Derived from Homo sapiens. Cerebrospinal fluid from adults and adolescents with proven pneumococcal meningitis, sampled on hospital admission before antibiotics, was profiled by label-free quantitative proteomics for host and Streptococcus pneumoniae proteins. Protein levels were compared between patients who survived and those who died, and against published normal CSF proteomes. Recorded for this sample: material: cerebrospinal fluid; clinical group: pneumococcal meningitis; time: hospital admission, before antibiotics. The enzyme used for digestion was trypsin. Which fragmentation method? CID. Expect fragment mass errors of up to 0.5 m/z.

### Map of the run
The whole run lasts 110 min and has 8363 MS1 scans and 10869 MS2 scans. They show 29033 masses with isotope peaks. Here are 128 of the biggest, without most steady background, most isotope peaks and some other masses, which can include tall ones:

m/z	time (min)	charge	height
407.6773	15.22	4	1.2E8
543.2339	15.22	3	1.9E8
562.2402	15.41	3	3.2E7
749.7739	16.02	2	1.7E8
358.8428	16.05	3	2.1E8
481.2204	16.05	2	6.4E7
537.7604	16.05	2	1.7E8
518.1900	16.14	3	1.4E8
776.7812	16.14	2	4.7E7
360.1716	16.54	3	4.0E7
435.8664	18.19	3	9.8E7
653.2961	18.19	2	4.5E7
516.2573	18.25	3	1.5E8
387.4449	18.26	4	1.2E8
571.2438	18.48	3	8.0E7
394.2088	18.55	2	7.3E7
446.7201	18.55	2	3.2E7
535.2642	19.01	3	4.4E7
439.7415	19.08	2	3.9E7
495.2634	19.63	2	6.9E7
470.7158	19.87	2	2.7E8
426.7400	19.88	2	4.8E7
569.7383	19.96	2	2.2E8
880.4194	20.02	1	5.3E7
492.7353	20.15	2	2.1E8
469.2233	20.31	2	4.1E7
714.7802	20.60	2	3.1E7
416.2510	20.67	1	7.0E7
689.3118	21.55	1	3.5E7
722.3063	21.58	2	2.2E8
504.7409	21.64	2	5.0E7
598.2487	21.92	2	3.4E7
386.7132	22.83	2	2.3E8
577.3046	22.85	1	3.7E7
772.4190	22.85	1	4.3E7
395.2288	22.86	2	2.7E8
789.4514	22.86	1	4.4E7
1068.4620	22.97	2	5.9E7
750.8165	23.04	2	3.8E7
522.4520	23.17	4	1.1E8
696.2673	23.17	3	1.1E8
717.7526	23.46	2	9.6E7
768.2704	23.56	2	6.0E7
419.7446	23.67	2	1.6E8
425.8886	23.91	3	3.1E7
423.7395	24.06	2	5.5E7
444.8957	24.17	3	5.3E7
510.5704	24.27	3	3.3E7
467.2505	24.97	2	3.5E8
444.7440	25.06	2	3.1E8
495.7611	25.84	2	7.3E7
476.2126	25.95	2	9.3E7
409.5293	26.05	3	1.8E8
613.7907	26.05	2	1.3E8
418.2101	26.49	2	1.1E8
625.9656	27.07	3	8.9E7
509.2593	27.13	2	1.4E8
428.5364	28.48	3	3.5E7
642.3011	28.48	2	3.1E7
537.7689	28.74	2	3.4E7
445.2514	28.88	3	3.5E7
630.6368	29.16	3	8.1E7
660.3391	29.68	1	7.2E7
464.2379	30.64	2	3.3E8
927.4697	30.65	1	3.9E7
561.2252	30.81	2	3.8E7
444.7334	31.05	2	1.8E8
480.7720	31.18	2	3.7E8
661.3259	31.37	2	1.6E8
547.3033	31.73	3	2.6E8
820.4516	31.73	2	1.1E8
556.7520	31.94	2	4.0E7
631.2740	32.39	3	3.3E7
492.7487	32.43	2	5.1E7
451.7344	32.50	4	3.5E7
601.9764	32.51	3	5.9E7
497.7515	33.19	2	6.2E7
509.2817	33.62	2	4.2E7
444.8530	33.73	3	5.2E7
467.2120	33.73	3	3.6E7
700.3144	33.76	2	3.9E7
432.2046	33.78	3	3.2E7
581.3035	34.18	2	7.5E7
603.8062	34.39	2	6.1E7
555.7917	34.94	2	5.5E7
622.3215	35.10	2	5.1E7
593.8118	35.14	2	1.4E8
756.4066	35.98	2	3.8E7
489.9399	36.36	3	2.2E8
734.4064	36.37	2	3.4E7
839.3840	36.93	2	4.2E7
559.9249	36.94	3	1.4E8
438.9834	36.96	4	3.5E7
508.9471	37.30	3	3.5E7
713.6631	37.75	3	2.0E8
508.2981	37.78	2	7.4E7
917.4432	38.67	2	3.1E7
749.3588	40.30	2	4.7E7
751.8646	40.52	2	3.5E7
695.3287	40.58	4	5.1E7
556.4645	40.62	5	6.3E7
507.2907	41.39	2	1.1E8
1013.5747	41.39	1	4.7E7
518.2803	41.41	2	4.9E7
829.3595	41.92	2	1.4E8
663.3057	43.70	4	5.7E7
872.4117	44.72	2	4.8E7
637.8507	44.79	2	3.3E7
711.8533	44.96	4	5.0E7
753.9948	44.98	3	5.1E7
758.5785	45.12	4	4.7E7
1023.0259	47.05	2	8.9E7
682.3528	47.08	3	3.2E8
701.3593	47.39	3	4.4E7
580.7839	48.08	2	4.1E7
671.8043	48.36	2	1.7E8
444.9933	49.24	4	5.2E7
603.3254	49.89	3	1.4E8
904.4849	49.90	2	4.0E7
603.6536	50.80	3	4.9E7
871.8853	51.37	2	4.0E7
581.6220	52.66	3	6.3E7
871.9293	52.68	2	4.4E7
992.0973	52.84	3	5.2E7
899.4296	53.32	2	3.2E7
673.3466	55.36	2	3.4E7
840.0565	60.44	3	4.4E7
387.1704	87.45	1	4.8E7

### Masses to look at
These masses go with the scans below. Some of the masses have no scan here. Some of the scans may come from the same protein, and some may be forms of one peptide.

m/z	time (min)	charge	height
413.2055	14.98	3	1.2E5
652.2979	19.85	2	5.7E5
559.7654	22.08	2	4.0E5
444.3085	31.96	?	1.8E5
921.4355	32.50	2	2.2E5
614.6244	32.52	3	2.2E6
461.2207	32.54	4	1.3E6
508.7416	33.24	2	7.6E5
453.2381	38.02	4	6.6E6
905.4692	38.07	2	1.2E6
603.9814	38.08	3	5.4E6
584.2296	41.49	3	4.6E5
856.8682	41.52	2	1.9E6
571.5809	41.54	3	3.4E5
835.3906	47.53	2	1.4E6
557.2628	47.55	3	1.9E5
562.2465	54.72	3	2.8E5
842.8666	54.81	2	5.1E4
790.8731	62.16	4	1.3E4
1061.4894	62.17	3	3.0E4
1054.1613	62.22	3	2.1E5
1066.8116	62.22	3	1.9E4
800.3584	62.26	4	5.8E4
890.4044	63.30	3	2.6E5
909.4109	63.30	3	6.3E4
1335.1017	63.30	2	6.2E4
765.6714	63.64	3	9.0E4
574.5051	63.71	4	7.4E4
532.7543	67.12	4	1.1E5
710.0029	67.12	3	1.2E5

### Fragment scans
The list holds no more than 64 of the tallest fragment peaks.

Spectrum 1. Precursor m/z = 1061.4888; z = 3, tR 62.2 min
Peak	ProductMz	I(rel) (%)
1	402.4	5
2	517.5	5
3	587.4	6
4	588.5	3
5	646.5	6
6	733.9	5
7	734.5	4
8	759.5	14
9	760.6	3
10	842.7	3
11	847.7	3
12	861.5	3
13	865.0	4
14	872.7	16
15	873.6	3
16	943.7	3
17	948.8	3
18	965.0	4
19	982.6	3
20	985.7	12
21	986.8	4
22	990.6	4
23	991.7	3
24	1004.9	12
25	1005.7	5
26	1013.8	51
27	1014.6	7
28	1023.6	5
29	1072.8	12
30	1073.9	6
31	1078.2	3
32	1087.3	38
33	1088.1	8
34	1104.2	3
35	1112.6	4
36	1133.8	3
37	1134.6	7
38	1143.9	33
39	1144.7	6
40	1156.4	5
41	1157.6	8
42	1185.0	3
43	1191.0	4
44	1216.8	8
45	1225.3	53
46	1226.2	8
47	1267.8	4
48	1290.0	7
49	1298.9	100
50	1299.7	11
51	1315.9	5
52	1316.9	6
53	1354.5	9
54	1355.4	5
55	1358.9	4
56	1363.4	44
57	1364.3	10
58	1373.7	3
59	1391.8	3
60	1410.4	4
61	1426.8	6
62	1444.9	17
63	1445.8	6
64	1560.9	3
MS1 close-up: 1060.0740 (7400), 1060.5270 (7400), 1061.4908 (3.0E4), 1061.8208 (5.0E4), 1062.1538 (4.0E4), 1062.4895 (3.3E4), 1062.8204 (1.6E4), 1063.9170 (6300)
Peptide call: DVDKEFYLFPTVFDENESLLLEDNIR with a sodium ion in place of a proton (+21.982 Da) (unlocalised) (90%)
Protein: Ceruloplasmin (CP, P00450)
Fragment ions: 402.4 y3, 517.5 y4, 587.4 b5, 646.5 y5, 734.5 b6, 759.5 y6, 760.6 y6 M+1, 865.0 y14 2+, 872.7 y7, 873.6 y7 M+1, 965.0 y16 2+, 985.7 y8, 986.8 y8 M+1, 1004.9 y17-H2O 2+, 1013.8 y17 2+, 1072.8 y9, 1073.9 y9 M+1, 1078.2 y18-H2O 2+, 1087.3 y18 2+, 1143.9 y19 2+, 1157.6 b9, 1225.3 y20 2+, 1298.9 y21 2+, 1315.9 y11, 1354.5 y22-H2O 2+, 1363.4 y22 2+, 1444.9 y12, 1445.8 y12 M+1

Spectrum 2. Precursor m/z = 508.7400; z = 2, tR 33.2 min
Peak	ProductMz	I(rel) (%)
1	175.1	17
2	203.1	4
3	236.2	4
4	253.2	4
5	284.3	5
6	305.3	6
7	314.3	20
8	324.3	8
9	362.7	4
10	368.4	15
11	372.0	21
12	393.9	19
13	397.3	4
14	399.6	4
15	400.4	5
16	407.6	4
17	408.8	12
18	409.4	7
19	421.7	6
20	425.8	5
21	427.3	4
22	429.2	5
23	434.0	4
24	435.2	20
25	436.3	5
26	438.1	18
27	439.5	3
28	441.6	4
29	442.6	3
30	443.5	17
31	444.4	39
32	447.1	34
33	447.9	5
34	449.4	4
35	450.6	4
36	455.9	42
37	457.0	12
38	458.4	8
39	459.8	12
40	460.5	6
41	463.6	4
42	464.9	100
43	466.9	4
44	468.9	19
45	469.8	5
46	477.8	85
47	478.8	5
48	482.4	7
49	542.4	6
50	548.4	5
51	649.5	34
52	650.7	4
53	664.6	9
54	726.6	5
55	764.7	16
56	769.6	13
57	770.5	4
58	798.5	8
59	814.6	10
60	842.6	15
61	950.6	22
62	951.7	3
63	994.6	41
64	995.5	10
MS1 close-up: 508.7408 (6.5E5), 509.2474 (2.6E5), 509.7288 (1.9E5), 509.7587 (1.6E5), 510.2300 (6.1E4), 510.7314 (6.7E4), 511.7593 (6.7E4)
Peptide call: TEDTIFLR with a sodium ion in place of a proton (+21.982 Da) (unlocalised) (40%); other (60%)
Protein: Alpha-1-acid glycoprotein 1 (ORM1, P02763) (or a close relative), if the peptide is right
Fragment ions: 175.1 y1, 253.2 b2, 368.4 b3, 435.2 y3, 436.3 y3 M+1, 458.4 y7 2+, 548.4 y4, 649.5 y5, 650.7 y5 M+1, 764.7 y6, 842.6 b7

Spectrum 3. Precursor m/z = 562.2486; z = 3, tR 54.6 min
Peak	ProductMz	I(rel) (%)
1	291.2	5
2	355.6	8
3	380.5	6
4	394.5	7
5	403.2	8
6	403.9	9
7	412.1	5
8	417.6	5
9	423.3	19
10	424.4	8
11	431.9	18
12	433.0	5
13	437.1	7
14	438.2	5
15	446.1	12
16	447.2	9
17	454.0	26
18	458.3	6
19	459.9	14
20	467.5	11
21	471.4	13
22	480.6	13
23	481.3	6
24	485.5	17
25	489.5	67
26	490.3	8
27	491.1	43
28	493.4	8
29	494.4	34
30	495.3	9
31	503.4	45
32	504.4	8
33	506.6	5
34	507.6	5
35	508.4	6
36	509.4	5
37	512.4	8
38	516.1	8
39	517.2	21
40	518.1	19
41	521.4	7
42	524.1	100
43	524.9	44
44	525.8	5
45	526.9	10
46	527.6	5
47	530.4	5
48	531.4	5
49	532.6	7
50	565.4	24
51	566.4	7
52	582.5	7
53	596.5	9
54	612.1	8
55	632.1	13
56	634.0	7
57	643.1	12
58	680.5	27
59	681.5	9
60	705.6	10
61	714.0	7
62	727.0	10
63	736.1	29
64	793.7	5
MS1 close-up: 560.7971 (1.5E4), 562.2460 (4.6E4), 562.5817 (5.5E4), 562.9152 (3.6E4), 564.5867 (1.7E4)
Peptide call: DVWGIEGPIDAAFTR, carrying a potassium ion in place of a proton (+37.956 Da) at an undetermined site (90%)
Protein: Vitronectin (VTN, P04004)
Fragment ions: 423.3 y3, 424.4 y3 M+1, 446.1 y8 2+, 458.3 b4, 494.4 y4, 495.3 y4 M+1, 503.4 b9 2+, 565.4 y5, 566.4 y5 M+1, 596.5 b11 2+, 632.1 b12 2+, 643.1 y12 2+, 680.5 y6, 681.5 y6 M+1, 705.6 b13 2+, 736.1 y13 2+

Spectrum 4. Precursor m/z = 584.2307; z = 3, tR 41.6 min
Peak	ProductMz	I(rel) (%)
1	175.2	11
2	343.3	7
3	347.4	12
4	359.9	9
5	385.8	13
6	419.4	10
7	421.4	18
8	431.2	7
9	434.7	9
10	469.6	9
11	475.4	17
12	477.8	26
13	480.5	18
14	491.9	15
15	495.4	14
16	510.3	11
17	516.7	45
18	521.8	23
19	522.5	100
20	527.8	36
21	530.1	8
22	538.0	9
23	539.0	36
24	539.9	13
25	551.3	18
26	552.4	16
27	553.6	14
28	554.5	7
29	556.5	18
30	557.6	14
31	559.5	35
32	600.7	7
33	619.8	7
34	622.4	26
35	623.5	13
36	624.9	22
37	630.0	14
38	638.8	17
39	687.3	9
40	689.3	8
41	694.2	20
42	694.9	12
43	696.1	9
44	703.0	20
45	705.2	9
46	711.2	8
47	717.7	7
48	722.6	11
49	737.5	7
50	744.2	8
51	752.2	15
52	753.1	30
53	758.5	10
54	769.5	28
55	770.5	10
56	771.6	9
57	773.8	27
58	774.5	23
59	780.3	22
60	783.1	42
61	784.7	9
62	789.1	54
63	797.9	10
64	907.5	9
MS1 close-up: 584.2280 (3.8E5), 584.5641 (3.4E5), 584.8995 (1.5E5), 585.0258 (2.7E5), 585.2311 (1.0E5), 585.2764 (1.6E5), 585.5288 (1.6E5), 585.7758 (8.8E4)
Peptide call: none found

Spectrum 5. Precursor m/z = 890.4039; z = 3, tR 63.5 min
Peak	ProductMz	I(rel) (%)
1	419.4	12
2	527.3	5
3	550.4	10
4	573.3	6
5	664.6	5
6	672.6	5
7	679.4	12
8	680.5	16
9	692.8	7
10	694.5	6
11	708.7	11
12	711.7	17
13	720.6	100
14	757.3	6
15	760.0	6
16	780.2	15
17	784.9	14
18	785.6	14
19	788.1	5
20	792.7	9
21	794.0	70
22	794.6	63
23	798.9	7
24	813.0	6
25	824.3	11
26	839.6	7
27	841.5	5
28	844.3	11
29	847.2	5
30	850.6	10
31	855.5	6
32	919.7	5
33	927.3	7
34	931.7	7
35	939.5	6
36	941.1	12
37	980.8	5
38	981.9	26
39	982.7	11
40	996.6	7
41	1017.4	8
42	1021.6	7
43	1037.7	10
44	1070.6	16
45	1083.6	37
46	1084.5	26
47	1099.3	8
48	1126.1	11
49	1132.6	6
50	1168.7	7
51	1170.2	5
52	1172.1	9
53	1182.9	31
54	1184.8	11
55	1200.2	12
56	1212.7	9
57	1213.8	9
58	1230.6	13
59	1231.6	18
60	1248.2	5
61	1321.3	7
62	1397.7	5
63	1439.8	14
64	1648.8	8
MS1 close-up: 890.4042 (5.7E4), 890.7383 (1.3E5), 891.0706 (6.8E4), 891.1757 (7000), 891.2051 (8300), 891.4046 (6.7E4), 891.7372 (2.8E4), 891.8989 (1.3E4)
Peptide call: GVYSSDVFDIFPGTYQTLEMFPR (99%)
Protein: Ceruloplasmin (CP, P00450)
Fragment ions: 419.4 y3, 550.4 y4, 664.6 b12 2+, 679.4 y5, 680.5 a7, 720.6 y12 2+, 784.9 y13-H2O 2+, 792.7 y6, 794.0 y13 2+, 841.5 y14-H2O 2+, 850.6 y14 2+, 855.5 b8, 939.5 b17 2+, 981.9 y16 2+, 1021.6 y8, 1083.6 b10, 1084.5 b10 M+1, 1126.1 b20 2+, 1184.8 y9, 1212.7 b11-H2O, 1213.8 b11-H2O M+1, 1230.6 b11, 1439.8 y12, 1648.8 b15

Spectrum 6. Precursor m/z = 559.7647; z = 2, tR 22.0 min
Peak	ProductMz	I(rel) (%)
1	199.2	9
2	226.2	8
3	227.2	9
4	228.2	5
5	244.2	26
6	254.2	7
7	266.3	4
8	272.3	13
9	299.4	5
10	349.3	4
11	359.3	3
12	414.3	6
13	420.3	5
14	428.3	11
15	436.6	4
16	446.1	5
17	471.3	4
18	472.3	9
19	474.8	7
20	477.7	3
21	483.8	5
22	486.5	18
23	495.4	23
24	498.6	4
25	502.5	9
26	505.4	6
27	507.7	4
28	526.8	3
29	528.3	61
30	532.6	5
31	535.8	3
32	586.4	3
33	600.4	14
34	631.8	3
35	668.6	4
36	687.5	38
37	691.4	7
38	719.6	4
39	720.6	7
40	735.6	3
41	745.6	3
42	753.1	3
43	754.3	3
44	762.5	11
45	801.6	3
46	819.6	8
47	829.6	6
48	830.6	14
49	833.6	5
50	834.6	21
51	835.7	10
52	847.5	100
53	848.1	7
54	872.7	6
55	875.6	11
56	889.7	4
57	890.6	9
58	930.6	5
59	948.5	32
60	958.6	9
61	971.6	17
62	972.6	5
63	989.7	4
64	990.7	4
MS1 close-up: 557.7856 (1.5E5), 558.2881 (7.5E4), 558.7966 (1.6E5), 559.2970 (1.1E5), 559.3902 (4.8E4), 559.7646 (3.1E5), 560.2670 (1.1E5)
Peptide call: [Carbamidomethyl]-ITC[Carbamidomethyl]SGDALPK (70%); other (30%)
Protein: Immunoglobulin lambda variable 3-25 (IGLV3-25, P01717) (or a close relative), if the peptide is right
Fragment ions: 226.2 y2-H2O, 227.2 y2-NH3, 244.2 y2 or a2, 254.2 b2-H2O, 272.3 b2, 414.3 b3-H2O, 428.3 y4, 600.4 y6, 687.5 y7, 691.4 b6, 762.5 b7, 829.6 y8-H2O, 830.6 y8-NH3, 847.5 y8, 875.6 b8, 930.6 y9-H2O, 948.5 y9

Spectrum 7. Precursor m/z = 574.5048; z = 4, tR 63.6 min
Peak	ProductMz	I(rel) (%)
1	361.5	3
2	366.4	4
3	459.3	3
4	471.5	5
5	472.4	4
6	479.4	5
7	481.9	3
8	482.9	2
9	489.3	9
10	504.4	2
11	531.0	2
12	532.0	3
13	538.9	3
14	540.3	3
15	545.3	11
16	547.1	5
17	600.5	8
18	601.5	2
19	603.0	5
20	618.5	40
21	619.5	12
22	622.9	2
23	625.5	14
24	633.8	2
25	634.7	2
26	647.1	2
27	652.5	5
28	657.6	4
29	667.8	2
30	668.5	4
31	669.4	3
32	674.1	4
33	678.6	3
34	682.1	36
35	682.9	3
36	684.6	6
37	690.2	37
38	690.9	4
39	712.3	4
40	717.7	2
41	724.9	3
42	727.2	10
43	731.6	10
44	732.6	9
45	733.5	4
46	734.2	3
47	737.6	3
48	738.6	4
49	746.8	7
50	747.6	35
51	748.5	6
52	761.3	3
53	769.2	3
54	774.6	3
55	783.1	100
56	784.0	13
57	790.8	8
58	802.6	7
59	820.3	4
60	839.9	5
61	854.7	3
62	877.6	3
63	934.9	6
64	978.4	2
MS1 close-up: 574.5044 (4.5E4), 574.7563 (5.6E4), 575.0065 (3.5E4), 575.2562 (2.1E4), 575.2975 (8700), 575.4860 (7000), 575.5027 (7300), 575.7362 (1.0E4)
Peptide call: VQLSNDFDEYIMAIEQTIK, carrying a calcium ion in place of two protons (+37.947 Da) at an undetermined site (90%)
Protein: Complement C3 (C3, P01024)
Fragment ions: 361.5 y3, 489.3 y4, 600.5 y5-H2O, 618.5 y5, 619.5 y5 M+1, 625.5 b10 2+, 657.6 b6, 682.1 b11 2+, 731.6 y6, 747.6 b12 2+, 783.1 b13 2+, 802.6 y7

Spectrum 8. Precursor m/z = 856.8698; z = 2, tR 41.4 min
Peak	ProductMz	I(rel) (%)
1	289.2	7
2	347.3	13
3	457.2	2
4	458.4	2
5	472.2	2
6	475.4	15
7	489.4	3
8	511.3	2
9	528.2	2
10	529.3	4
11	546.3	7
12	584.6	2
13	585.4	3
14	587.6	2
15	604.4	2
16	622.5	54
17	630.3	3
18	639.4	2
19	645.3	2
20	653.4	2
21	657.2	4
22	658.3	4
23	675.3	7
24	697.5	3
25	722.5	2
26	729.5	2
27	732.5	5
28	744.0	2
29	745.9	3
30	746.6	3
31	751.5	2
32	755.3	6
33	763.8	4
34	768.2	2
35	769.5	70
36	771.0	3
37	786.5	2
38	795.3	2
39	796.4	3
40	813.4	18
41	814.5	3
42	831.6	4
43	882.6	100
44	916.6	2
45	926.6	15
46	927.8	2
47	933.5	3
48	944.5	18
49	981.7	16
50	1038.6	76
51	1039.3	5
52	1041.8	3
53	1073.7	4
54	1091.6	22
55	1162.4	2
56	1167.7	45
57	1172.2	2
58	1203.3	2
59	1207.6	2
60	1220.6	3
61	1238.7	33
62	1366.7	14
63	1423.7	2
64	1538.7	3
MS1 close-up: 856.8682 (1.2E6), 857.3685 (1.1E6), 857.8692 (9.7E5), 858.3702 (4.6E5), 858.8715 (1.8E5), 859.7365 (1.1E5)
Peptide call: GEC[Carbamidomethyl]QAEGVLFFQGDR (99%)
Protein: Hemopexin (HPX, P02790)
Fragment ions: 347.3 y3, 475.4 y4 or b4, 528.2 b5-H2O, 529.3 b5-NH3, 546.3 b5, 584.6 y10 2+, 604.4 y5-H2O, 622.5 y5, 657.2 b6-H2O, 658.3 b6-NH3, 675.3 b6, 732.5 b7, 751.5 y6-H2O, 769.5 y6, 813.4 b8-H2O, 831.6 b8, 882.6 y7, 926.6 b9-H2O, 927.8 b9-H2O M+1, 944.5 b9, 981.7 y8, 1038.6 y9, 1073.7 b10-H2O, 1091.6 b10, 1167.7 y10, 1238.7 y11 or b11, 1366.7 b12 or y12, 1423.7 b13, 1538.7 b14

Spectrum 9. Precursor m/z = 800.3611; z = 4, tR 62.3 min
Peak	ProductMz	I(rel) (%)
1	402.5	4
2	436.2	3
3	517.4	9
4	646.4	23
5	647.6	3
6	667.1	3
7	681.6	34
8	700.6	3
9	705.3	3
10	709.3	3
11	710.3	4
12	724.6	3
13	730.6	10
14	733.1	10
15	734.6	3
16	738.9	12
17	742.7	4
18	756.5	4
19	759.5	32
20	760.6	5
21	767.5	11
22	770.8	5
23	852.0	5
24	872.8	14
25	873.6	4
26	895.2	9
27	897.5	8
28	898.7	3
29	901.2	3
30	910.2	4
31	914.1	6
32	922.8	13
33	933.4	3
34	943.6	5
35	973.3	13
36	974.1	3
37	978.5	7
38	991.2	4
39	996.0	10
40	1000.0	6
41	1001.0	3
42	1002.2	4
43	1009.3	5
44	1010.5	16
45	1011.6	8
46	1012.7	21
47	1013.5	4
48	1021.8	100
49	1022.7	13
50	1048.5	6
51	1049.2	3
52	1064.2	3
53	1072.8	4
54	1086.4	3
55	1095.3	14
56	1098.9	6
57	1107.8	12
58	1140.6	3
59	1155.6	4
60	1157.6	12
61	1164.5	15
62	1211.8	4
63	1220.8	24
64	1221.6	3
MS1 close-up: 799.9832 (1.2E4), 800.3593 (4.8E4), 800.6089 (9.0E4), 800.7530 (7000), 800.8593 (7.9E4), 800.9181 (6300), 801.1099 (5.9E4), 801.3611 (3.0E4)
Against scan 1, the neutral mass is about 15.97 Da heavier. Shared peaks include scan 1's b9, y4, y5, y6 and y9. Moved by the same mass, divided by the ion's charge: that scan's y16 2+ to 973.3, y17 2+ to 1021.8, y18 2+ to 1095.3.
Peptide call: DVDKEFYLFPTVFDENESLLLEDNIR + a potassium ion in place of a proton (+37.956 Da) (site open) (90%)
Protein: Ceruloplasmin (CP, P00450)
Fragment ions: 517.4 y4, 646.4 y5, 647.6 y5 M+1, 759.5 y6, 760.6 y6 M+1, 872.8 y7 or y14 2+, 897.5 b7, 898.7 b7 M+1, 922.8 y15 2+, 973.3 y16 2+, 1010.5 b8, 1011.6 b8 M+1, 1012.7 y17-H2O 2+, 1021.8 y17 2+, 1072.8 y9, 1095.3 y18 2+, 1107.8 b18 2+, 1140.6 b9-NH3, 1157.6 b9, 1164.5 b19 2+, 1220.8 b20 2+

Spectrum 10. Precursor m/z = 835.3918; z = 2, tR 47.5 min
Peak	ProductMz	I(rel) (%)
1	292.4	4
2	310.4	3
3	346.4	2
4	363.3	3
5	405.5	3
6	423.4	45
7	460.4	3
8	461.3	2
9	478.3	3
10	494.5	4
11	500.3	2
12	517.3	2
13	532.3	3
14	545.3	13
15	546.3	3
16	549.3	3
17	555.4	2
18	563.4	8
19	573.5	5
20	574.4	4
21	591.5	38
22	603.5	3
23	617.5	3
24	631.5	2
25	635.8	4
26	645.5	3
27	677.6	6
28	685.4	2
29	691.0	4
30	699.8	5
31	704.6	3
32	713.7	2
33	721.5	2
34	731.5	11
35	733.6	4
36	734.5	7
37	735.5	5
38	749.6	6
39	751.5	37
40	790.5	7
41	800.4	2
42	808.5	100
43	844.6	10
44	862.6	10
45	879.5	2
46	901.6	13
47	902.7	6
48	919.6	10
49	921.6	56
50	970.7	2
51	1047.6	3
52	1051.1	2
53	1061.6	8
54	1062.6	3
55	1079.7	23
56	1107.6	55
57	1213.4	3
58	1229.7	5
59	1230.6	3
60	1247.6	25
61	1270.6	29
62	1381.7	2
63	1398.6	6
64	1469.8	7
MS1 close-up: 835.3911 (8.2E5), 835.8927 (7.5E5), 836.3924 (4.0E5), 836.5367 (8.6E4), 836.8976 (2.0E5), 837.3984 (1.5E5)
Peptide call: SIAQYWLGC[Carbamidomethyl]PAPGHL (99%)
Protein: Vitronectin (VTN, P04004)
Fragment ions: 423.4 y4, 494.5 y5, 545.3 b5-H2O, 563.4 b5, 573.5 y6-H2O, 591.5 y6, 721.5 a6, 731.5 b6-H2O, 749.6 b6, 751.5 y7, 790.5 y8-H2O, 808.5 y8, 844.6 b7-H2O, 862.6 b7, 901.6 b8-H2O, 919.6 b8, 921.6 y9, 1061.6 b9-H2O, 1079.7 b9, 1107.6 y10, 1229.7 b11-H2O, 1247.6 b11, 1270.6 y11, 1381.7 y12-NH3, 1469.8 y13

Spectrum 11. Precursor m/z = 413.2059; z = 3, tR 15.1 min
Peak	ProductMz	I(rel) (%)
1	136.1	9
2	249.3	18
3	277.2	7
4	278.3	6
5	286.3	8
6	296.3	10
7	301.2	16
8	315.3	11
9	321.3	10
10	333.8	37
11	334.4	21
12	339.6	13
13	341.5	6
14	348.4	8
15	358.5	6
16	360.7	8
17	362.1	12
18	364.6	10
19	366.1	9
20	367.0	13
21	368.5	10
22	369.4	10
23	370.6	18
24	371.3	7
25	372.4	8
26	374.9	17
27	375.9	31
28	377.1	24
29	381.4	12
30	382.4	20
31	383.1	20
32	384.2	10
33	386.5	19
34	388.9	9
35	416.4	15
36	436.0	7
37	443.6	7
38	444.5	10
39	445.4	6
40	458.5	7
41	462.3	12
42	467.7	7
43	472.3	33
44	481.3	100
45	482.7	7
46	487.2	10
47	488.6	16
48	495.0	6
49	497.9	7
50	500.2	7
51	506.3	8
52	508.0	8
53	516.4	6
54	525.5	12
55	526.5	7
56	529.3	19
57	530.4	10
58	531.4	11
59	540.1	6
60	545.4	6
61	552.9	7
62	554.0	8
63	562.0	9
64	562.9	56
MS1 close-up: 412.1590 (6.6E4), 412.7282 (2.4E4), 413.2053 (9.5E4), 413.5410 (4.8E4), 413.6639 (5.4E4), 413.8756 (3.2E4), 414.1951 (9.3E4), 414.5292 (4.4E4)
Peptide call: IYH[Carbamidomethyl]SHIDAPK (20%); IYHSH[Carbamidomethyl]IDAPK (5%); IYHSHID[Carbamidomethyl]APK (5%); other (70%)
The peaks do not settle the modification site.
Protein: Ceruloplasmin (CP, P00450), if the peptide is right
Fragment ions (best match): 136.1 imm(Y), 249.3 a2, 277.2 b2, 315.3 y3, 348.4 b5 2+, 462.3 b7 2+, 481.3 y8 2+, 497.9 b8 2+, 562.9 y9 2+

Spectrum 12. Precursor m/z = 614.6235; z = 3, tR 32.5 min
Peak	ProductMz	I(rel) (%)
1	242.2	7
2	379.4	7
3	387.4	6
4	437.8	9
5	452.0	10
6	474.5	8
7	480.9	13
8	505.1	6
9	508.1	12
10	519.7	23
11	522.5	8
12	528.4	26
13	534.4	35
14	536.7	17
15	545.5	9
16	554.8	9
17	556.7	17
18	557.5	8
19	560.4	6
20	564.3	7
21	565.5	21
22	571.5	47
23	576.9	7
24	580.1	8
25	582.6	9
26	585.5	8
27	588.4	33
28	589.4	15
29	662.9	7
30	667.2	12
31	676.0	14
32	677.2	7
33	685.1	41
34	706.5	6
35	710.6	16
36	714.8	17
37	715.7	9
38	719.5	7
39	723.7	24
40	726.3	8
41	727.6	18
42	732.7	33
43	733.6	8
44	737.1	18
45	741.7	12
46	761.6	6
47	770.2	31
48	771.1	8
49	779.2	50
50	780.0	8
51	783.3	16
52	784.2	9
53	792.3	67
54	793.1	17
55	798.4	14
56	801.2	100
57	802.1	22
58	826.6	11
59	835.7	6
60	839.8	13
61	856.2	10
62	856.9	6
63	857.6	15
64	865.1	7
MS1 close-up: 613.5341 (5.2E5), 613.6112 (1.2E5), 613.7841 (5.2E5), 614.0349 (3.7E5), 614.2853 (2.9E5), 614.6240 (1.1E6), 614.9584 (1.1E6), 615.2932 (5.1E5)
Peptide call: LQHLENELTHDIITK and a calcium ion in place of two protons (+37.947 Da), position not fixed by the fragments (90%)
Protein: Alpha-1-antitrypsin (SERPINA1, P01009)
Fragment ions: 242.2 b2, 452.0 b7 2+, 474.5 y4, 534.4 y13 3+, 554.8 y9 2+, 676.0 y11 2+ or b11-H2O 2+, 685.1 b11 2+, 726.3 y6, 732.7 y12 2+, 741.7 b12 2+, 801.2 y13 2+, 865.1 y14 2+

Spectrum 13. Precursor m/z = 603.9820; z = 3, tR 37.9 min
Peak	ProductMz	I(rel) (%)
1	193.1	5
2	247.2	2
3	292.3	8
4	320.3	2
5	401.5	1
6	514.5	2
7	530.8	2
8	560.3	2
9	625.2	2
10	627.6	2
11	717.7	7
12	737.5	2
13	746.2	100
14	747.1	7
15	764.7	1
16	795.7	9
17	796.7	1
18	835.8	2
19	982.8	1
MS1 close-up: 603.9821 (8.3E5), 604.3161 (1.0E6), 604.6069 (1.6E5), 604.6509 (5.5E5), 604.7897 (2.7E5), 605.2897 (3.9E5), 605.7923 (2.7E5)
Peptide call: [Carbamidomethyl]-YVGGQEHFAHLLILR (85%); other (15%)
Protein: Alpha-1-acid glycoprotein 1 (ORM1, P02763)
Fragment ions: 292.3 a2, 320.3 b2, 401.5 y3, 627.6 y5, 717.7 y12 2+, 746.2 y13 2+, 795.7 y14 2+, 835.8 y7, 982.8 y8

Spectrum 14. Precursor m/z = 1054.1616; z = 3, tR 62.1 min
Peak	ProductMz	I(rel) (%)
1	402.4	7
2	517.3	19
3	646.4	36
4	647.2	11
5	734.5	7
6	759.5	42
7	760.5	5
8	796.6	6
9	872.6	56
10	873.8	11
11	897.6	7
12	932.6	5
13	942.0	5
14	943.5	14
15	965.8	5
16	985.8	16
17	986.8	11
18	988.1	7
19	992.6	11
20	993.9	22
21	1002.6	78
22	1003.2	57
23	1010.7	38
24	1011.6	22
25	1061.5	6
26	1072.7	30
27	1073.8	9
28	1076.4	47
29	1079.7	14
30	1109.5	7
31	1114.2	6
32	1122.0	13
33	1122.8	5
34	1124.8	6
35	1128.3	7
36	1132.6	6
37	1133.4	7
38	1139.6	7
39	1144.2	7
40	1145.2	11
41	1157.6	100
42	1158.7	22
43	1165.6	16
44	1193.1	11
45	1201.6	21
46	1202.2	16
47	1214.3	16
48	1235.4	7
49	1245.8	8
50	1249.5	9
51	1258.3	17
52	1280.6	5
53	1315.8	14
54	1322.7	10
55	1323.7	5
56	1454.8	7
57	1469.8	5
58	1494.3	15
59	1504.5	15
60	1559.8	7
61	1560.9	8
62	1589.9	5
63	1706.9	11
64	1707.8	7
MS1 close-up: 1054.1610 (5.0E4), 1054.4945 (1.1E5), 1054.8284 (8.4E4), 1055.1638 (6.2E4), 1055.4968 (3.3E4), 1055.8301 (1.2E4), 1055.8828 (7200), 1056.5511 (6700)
Against scan 1, the neutral mass is about 21.98 Da lighter. Recurring here: scan 1's y3, y4, y5, y6, y7, y8, y9 and y11. Shifted by that mass, divided by the ion's charge: that scan's y17 2+ to 1002.6, y18 2+ to 1076.4, y19 2+ to 1132.6, y20 2+ to 1214.3.
Peptide call: DVDKEFYLFPTVFDENESLLLEDNIR (99%)
Protein: Ceruloplasmin (CP, P00450)
Fragment ions: 402.4 y3, 517.3 y4, 646.4 y5, 734.5 b6, 759.5 y6, 760.5 y6 M+1, 872.6 y7, 873.8 y7 M+1, 897.6 b7, 985.8 y8, 986.8 y8 M+1, 992.6 b8-H2O, 1002.6 y17 2+, 1010.7 b8, 1011.6 b8 M+1, 1072.7 y9, 1073.8 y9 M+1, 1076.4 y18 2+, 1079.7 b18-H2O 2+, 1132.6 y19 2+, 1139.6 b9-H2O, 1145.2 b19 2+, 1157.6 b9, 1158.7 b9 M+1, 1193.1 b20-H2O 2+ or b20-NH3 2+, 1201.6 b20 2+ or y10, 1214.3 y20 2+, 1249.5 b21-H2O 2+ or b21-NH3 2+, 1258.3 b21 2+, 1315.8 y11, 1322.7 b22 2+, 1454.8 b12, 1559.8 y13, 1560.9 y13 M+1, 1706.9 y14, 1707.8 y14 M+1

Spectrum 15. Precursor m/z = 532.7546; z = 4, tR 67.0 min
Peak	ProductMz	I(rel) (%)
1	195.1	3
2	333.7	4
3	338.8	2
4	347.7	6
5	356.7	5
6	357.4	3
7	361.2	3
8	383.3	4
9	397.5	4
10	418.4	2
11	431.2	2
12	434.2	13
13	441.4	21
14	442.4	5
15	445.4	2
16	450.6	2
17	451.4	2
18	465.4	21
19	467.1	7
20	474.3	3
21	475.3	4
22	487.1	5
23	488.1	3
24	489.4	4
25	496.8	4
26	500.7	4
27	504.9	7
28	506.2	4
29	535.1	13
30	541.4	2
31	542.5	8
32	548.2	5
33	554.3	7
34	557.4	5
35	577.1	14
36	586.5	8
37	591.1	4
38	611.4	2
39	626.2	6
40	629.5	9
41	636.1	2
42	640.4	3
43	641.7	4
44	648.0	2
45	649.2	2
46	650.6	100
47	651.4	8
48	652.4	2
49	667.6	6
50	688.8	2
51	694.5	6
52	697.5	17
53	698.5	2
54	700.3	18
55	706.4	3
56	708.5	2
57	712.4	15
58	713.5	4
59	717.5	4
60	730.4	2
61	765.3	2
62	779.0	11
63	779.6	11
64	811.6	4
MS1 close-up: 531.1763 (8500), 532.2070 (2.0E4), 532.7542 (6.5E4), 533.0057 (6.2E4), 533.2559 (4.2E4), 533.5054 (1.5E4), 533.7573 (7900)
Peptide call: ELDRDTVFALVNYIFFK and a calcium ion in place of two protons (+37.947 Da), position not fixed by the fragments (90%)
Protein: Alpha-1-antitrypsin (SERPINA1, P01009)
Fragment ions: 434.2 b7 2+, 441.4 y3, 442.4 y3 M+1, 535.1 b4-NH3 or b9-NH3 2+, 697.5 b12-H2O 2+, 717.5 y5, 779.0 b13-H2O 2+

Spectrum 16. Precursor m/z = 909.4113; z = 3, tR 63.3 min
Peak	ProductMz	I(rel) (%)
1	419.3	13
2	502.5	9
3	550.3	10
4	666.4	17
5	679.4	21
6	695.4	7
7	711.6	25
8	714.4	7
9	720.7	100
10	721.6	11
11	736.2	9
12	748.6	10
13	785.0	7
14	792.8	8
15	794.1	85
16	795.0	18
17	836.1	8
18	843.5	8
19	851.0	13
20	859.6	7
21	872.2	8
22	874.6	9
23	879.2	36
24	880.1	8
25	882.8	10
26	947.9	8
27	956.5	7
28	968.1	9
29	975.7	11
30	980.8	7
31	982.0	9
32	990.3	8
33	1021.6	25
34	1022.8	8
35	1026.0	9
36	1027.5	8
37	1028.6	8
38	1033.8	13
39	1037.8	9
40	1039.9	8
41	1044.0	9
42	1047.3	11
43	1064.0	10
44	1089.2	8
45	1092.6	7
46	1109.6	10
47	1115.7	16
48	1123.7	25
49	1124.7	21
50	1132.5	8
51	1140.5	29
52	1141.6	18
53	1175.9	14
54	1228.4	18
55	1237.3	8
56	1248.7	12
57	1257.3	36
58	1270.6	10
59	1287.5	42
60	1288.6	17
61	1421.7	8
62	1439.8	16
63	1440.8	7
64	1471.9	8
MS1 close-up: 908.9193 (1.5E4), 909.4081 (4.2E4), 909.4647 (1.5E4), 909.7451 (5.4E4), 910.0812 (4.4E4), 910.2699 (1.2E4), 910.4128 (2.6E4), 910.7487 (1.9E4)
Against scan 5, the neutral mass is about 57.02 Da heavier. Recurring here: scan 5's y3, y4, y5, y8, y12, y12 2+ and y13 2+. Moved by the same mass, divided by the ion's charge: that scan's b10 to 1140.5, b11 to 1287.5, b17 2+ to 968.1.
Peptide call: [Carbamidomethyl]-GVYSSDVFDIFPGTYQTLEMFPR (65%); other (35%)
Protein: Ceruloplasmin (CP, P00450), if the peptide is right
Fragment ions: 419.3 y3, 550.3 y4, 666.4 b6, 679.4 y5, 720.7 y12 2+, 785.0 y13-H2O 2+, 794.1 y13 2+, 968.1 b17 2+, 1021.6 y8, 1022.8 y8 M+1, 1027.5 b9, 1132.5 y19 2+, 1140.5 b10, 1141.6 b10 M+1, 1175.9 y20 2+, 1228.4 b21 2+, 1257.3 y21 2+, 1287.5 b11, 1288.6 b11 M+1, 1421.7 y12-H2O, 1439.8 y12, 1440.8 y12 M+1

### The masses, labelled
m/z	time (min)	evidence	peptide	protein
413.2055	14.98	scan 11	IYH[Carbamidomethyl]SHIDAPK (only a guess)	CP, if the peptide is right
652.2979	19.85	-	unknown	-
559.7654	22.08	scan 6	[Carbamidomethyl]-ITC[Carbamidomethyl]SGDALPK (uncertain)	IGLV3-25 (or a close relative), if the peptide is right
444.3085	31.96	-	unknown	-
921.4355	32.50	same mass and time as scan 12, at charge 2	LQHLENELTHDIITK plus a calcium ion in place of two protons (+37.947 Da), site not determined	SERPINA1
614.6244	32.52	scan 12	LQHLENELTHDIITK + a calcium ion in place of two protons (+37.947 Da) (site open)	SERPINA1
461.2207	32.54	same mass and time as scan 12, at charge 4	LQHLENELTHDIITK with a calcium ion in place of two protons (+37.947 Da) (unlocalised)	SERPINA1
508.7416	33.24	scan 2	TEDTIFLR + a sodium ion in place of a proton (+21.982 Da) (site open) (only a guess)	ORM1 (or a close relative), if the peptide is right
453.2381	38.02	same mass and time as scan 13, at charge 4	[Carbamidomethyl]-YVGGQEHFAHLLILR	ORM1
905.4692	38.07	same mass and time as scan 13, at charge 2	[Carbamidomethyl]-YVGGQEHFAHLLILR	ORM1
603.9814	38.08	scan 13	[Carbamidomethyl]-YVGGQEHFAHLLILR	ORM1
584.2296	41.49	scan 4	unknown	-
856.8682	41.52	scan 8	GEC[Carbamidomethyl]QAEGVLFFQGDR	HPX
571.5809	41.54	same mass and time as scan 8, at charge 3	GEC[Carbamidomethyl]QAEGVLFFQGDR	HPX
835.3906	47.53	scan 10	SIAQYWLGC[Carbamidomethyl]PAPGHL	VTN
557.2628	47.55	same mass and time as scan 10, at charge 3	SIAQYWLGC[Carbamidomethyl]PAPGHL	VTN
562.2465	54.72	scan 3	DVWGIEGPIDAAFTR and a potassium ion in place of a proton (+37.956 Da), position not fixed by the fragments	VTN
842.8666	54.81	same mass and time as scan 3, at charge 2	DVWGIEGPIDAAFTR, carrying a potassium ion in place of a proton (+37.956 Da) at an undetermined site	VTN
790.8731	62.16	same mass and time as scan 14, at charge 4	DVDKEFYLFPTVFDENESLLLEDNIR	CP
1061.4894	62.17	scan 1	DVDKEFYLFPTVFDENESLLLEDNIR plus a sodium ion in place of a proton (+21.982 Da), site not determined	CP
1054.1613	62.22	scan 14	DVDKEFYLFPTVFDENESLLLEDNIR	CP
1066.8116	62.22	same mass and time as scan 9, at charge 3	DVDKEFYLFPTVFDENESLLLEDNIR with a potassium ion in place of a proton (+37.956 Da) (unlocalised)	CP
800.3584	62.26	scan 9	DVDKEFYLFPTVFDENESLLLEDNIR with a potassium ion in place of a proton (+37.956 Da) (unlocalised)	CP
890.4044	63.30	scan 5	GVYSSDVFDIFPGTYQTLEMFPR	CP
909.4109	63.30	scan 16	[Carbamidomethyl]-GVYSSDVFDIFPGTYQTLEMFPR (uncertain)	CP, if the peptide is right
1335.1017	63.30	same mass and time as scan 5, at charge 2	GVYSSDVFDIFPGTYQTLEMFPR	CP
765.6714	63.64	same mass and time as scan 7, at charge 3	VQLSNDFDEYIMAIEQTIK with a calcium ion in place of two protons (+37.947 Da); the site is not settled	C3
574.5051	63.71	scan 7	VQLSNDFDEYIMAIEQTIK with a calcium ion in place of two protons (+37.947 Da) (unlocalised)	C3
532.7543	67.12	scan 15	ELDRDTVFALVNYIFFK and a calcium ion in place of two protons (+37.947 Da), position not fixed by the fragments	SERPINA1
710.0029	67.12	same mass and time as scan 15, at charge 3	ELDRDTVFALVNYIFFK + a calcium ion in place of two protons (+37.947 Da) (site open)	SERPINA1

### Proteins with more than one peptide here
- Scans 1, 5, 9 and 14: 2 peptides of Ceruloplasmin (CP, P00450). These scans cover residues 573-598 and 1009-1031 of its 1065 residues. Scans 11 and 16 may belong here too.
- Scans 3 and 10: 2 peptides of Vitronectin (VTN, P04004). These scans cover residues 198-212 and 464-478 of its 478 residues.
- Scans 12 and 15: 2 peptides of Alpha-1-antitrypsin (SERPINA1, P01009). These scans cover residues 199-215 and 284-298 of its 418 residues.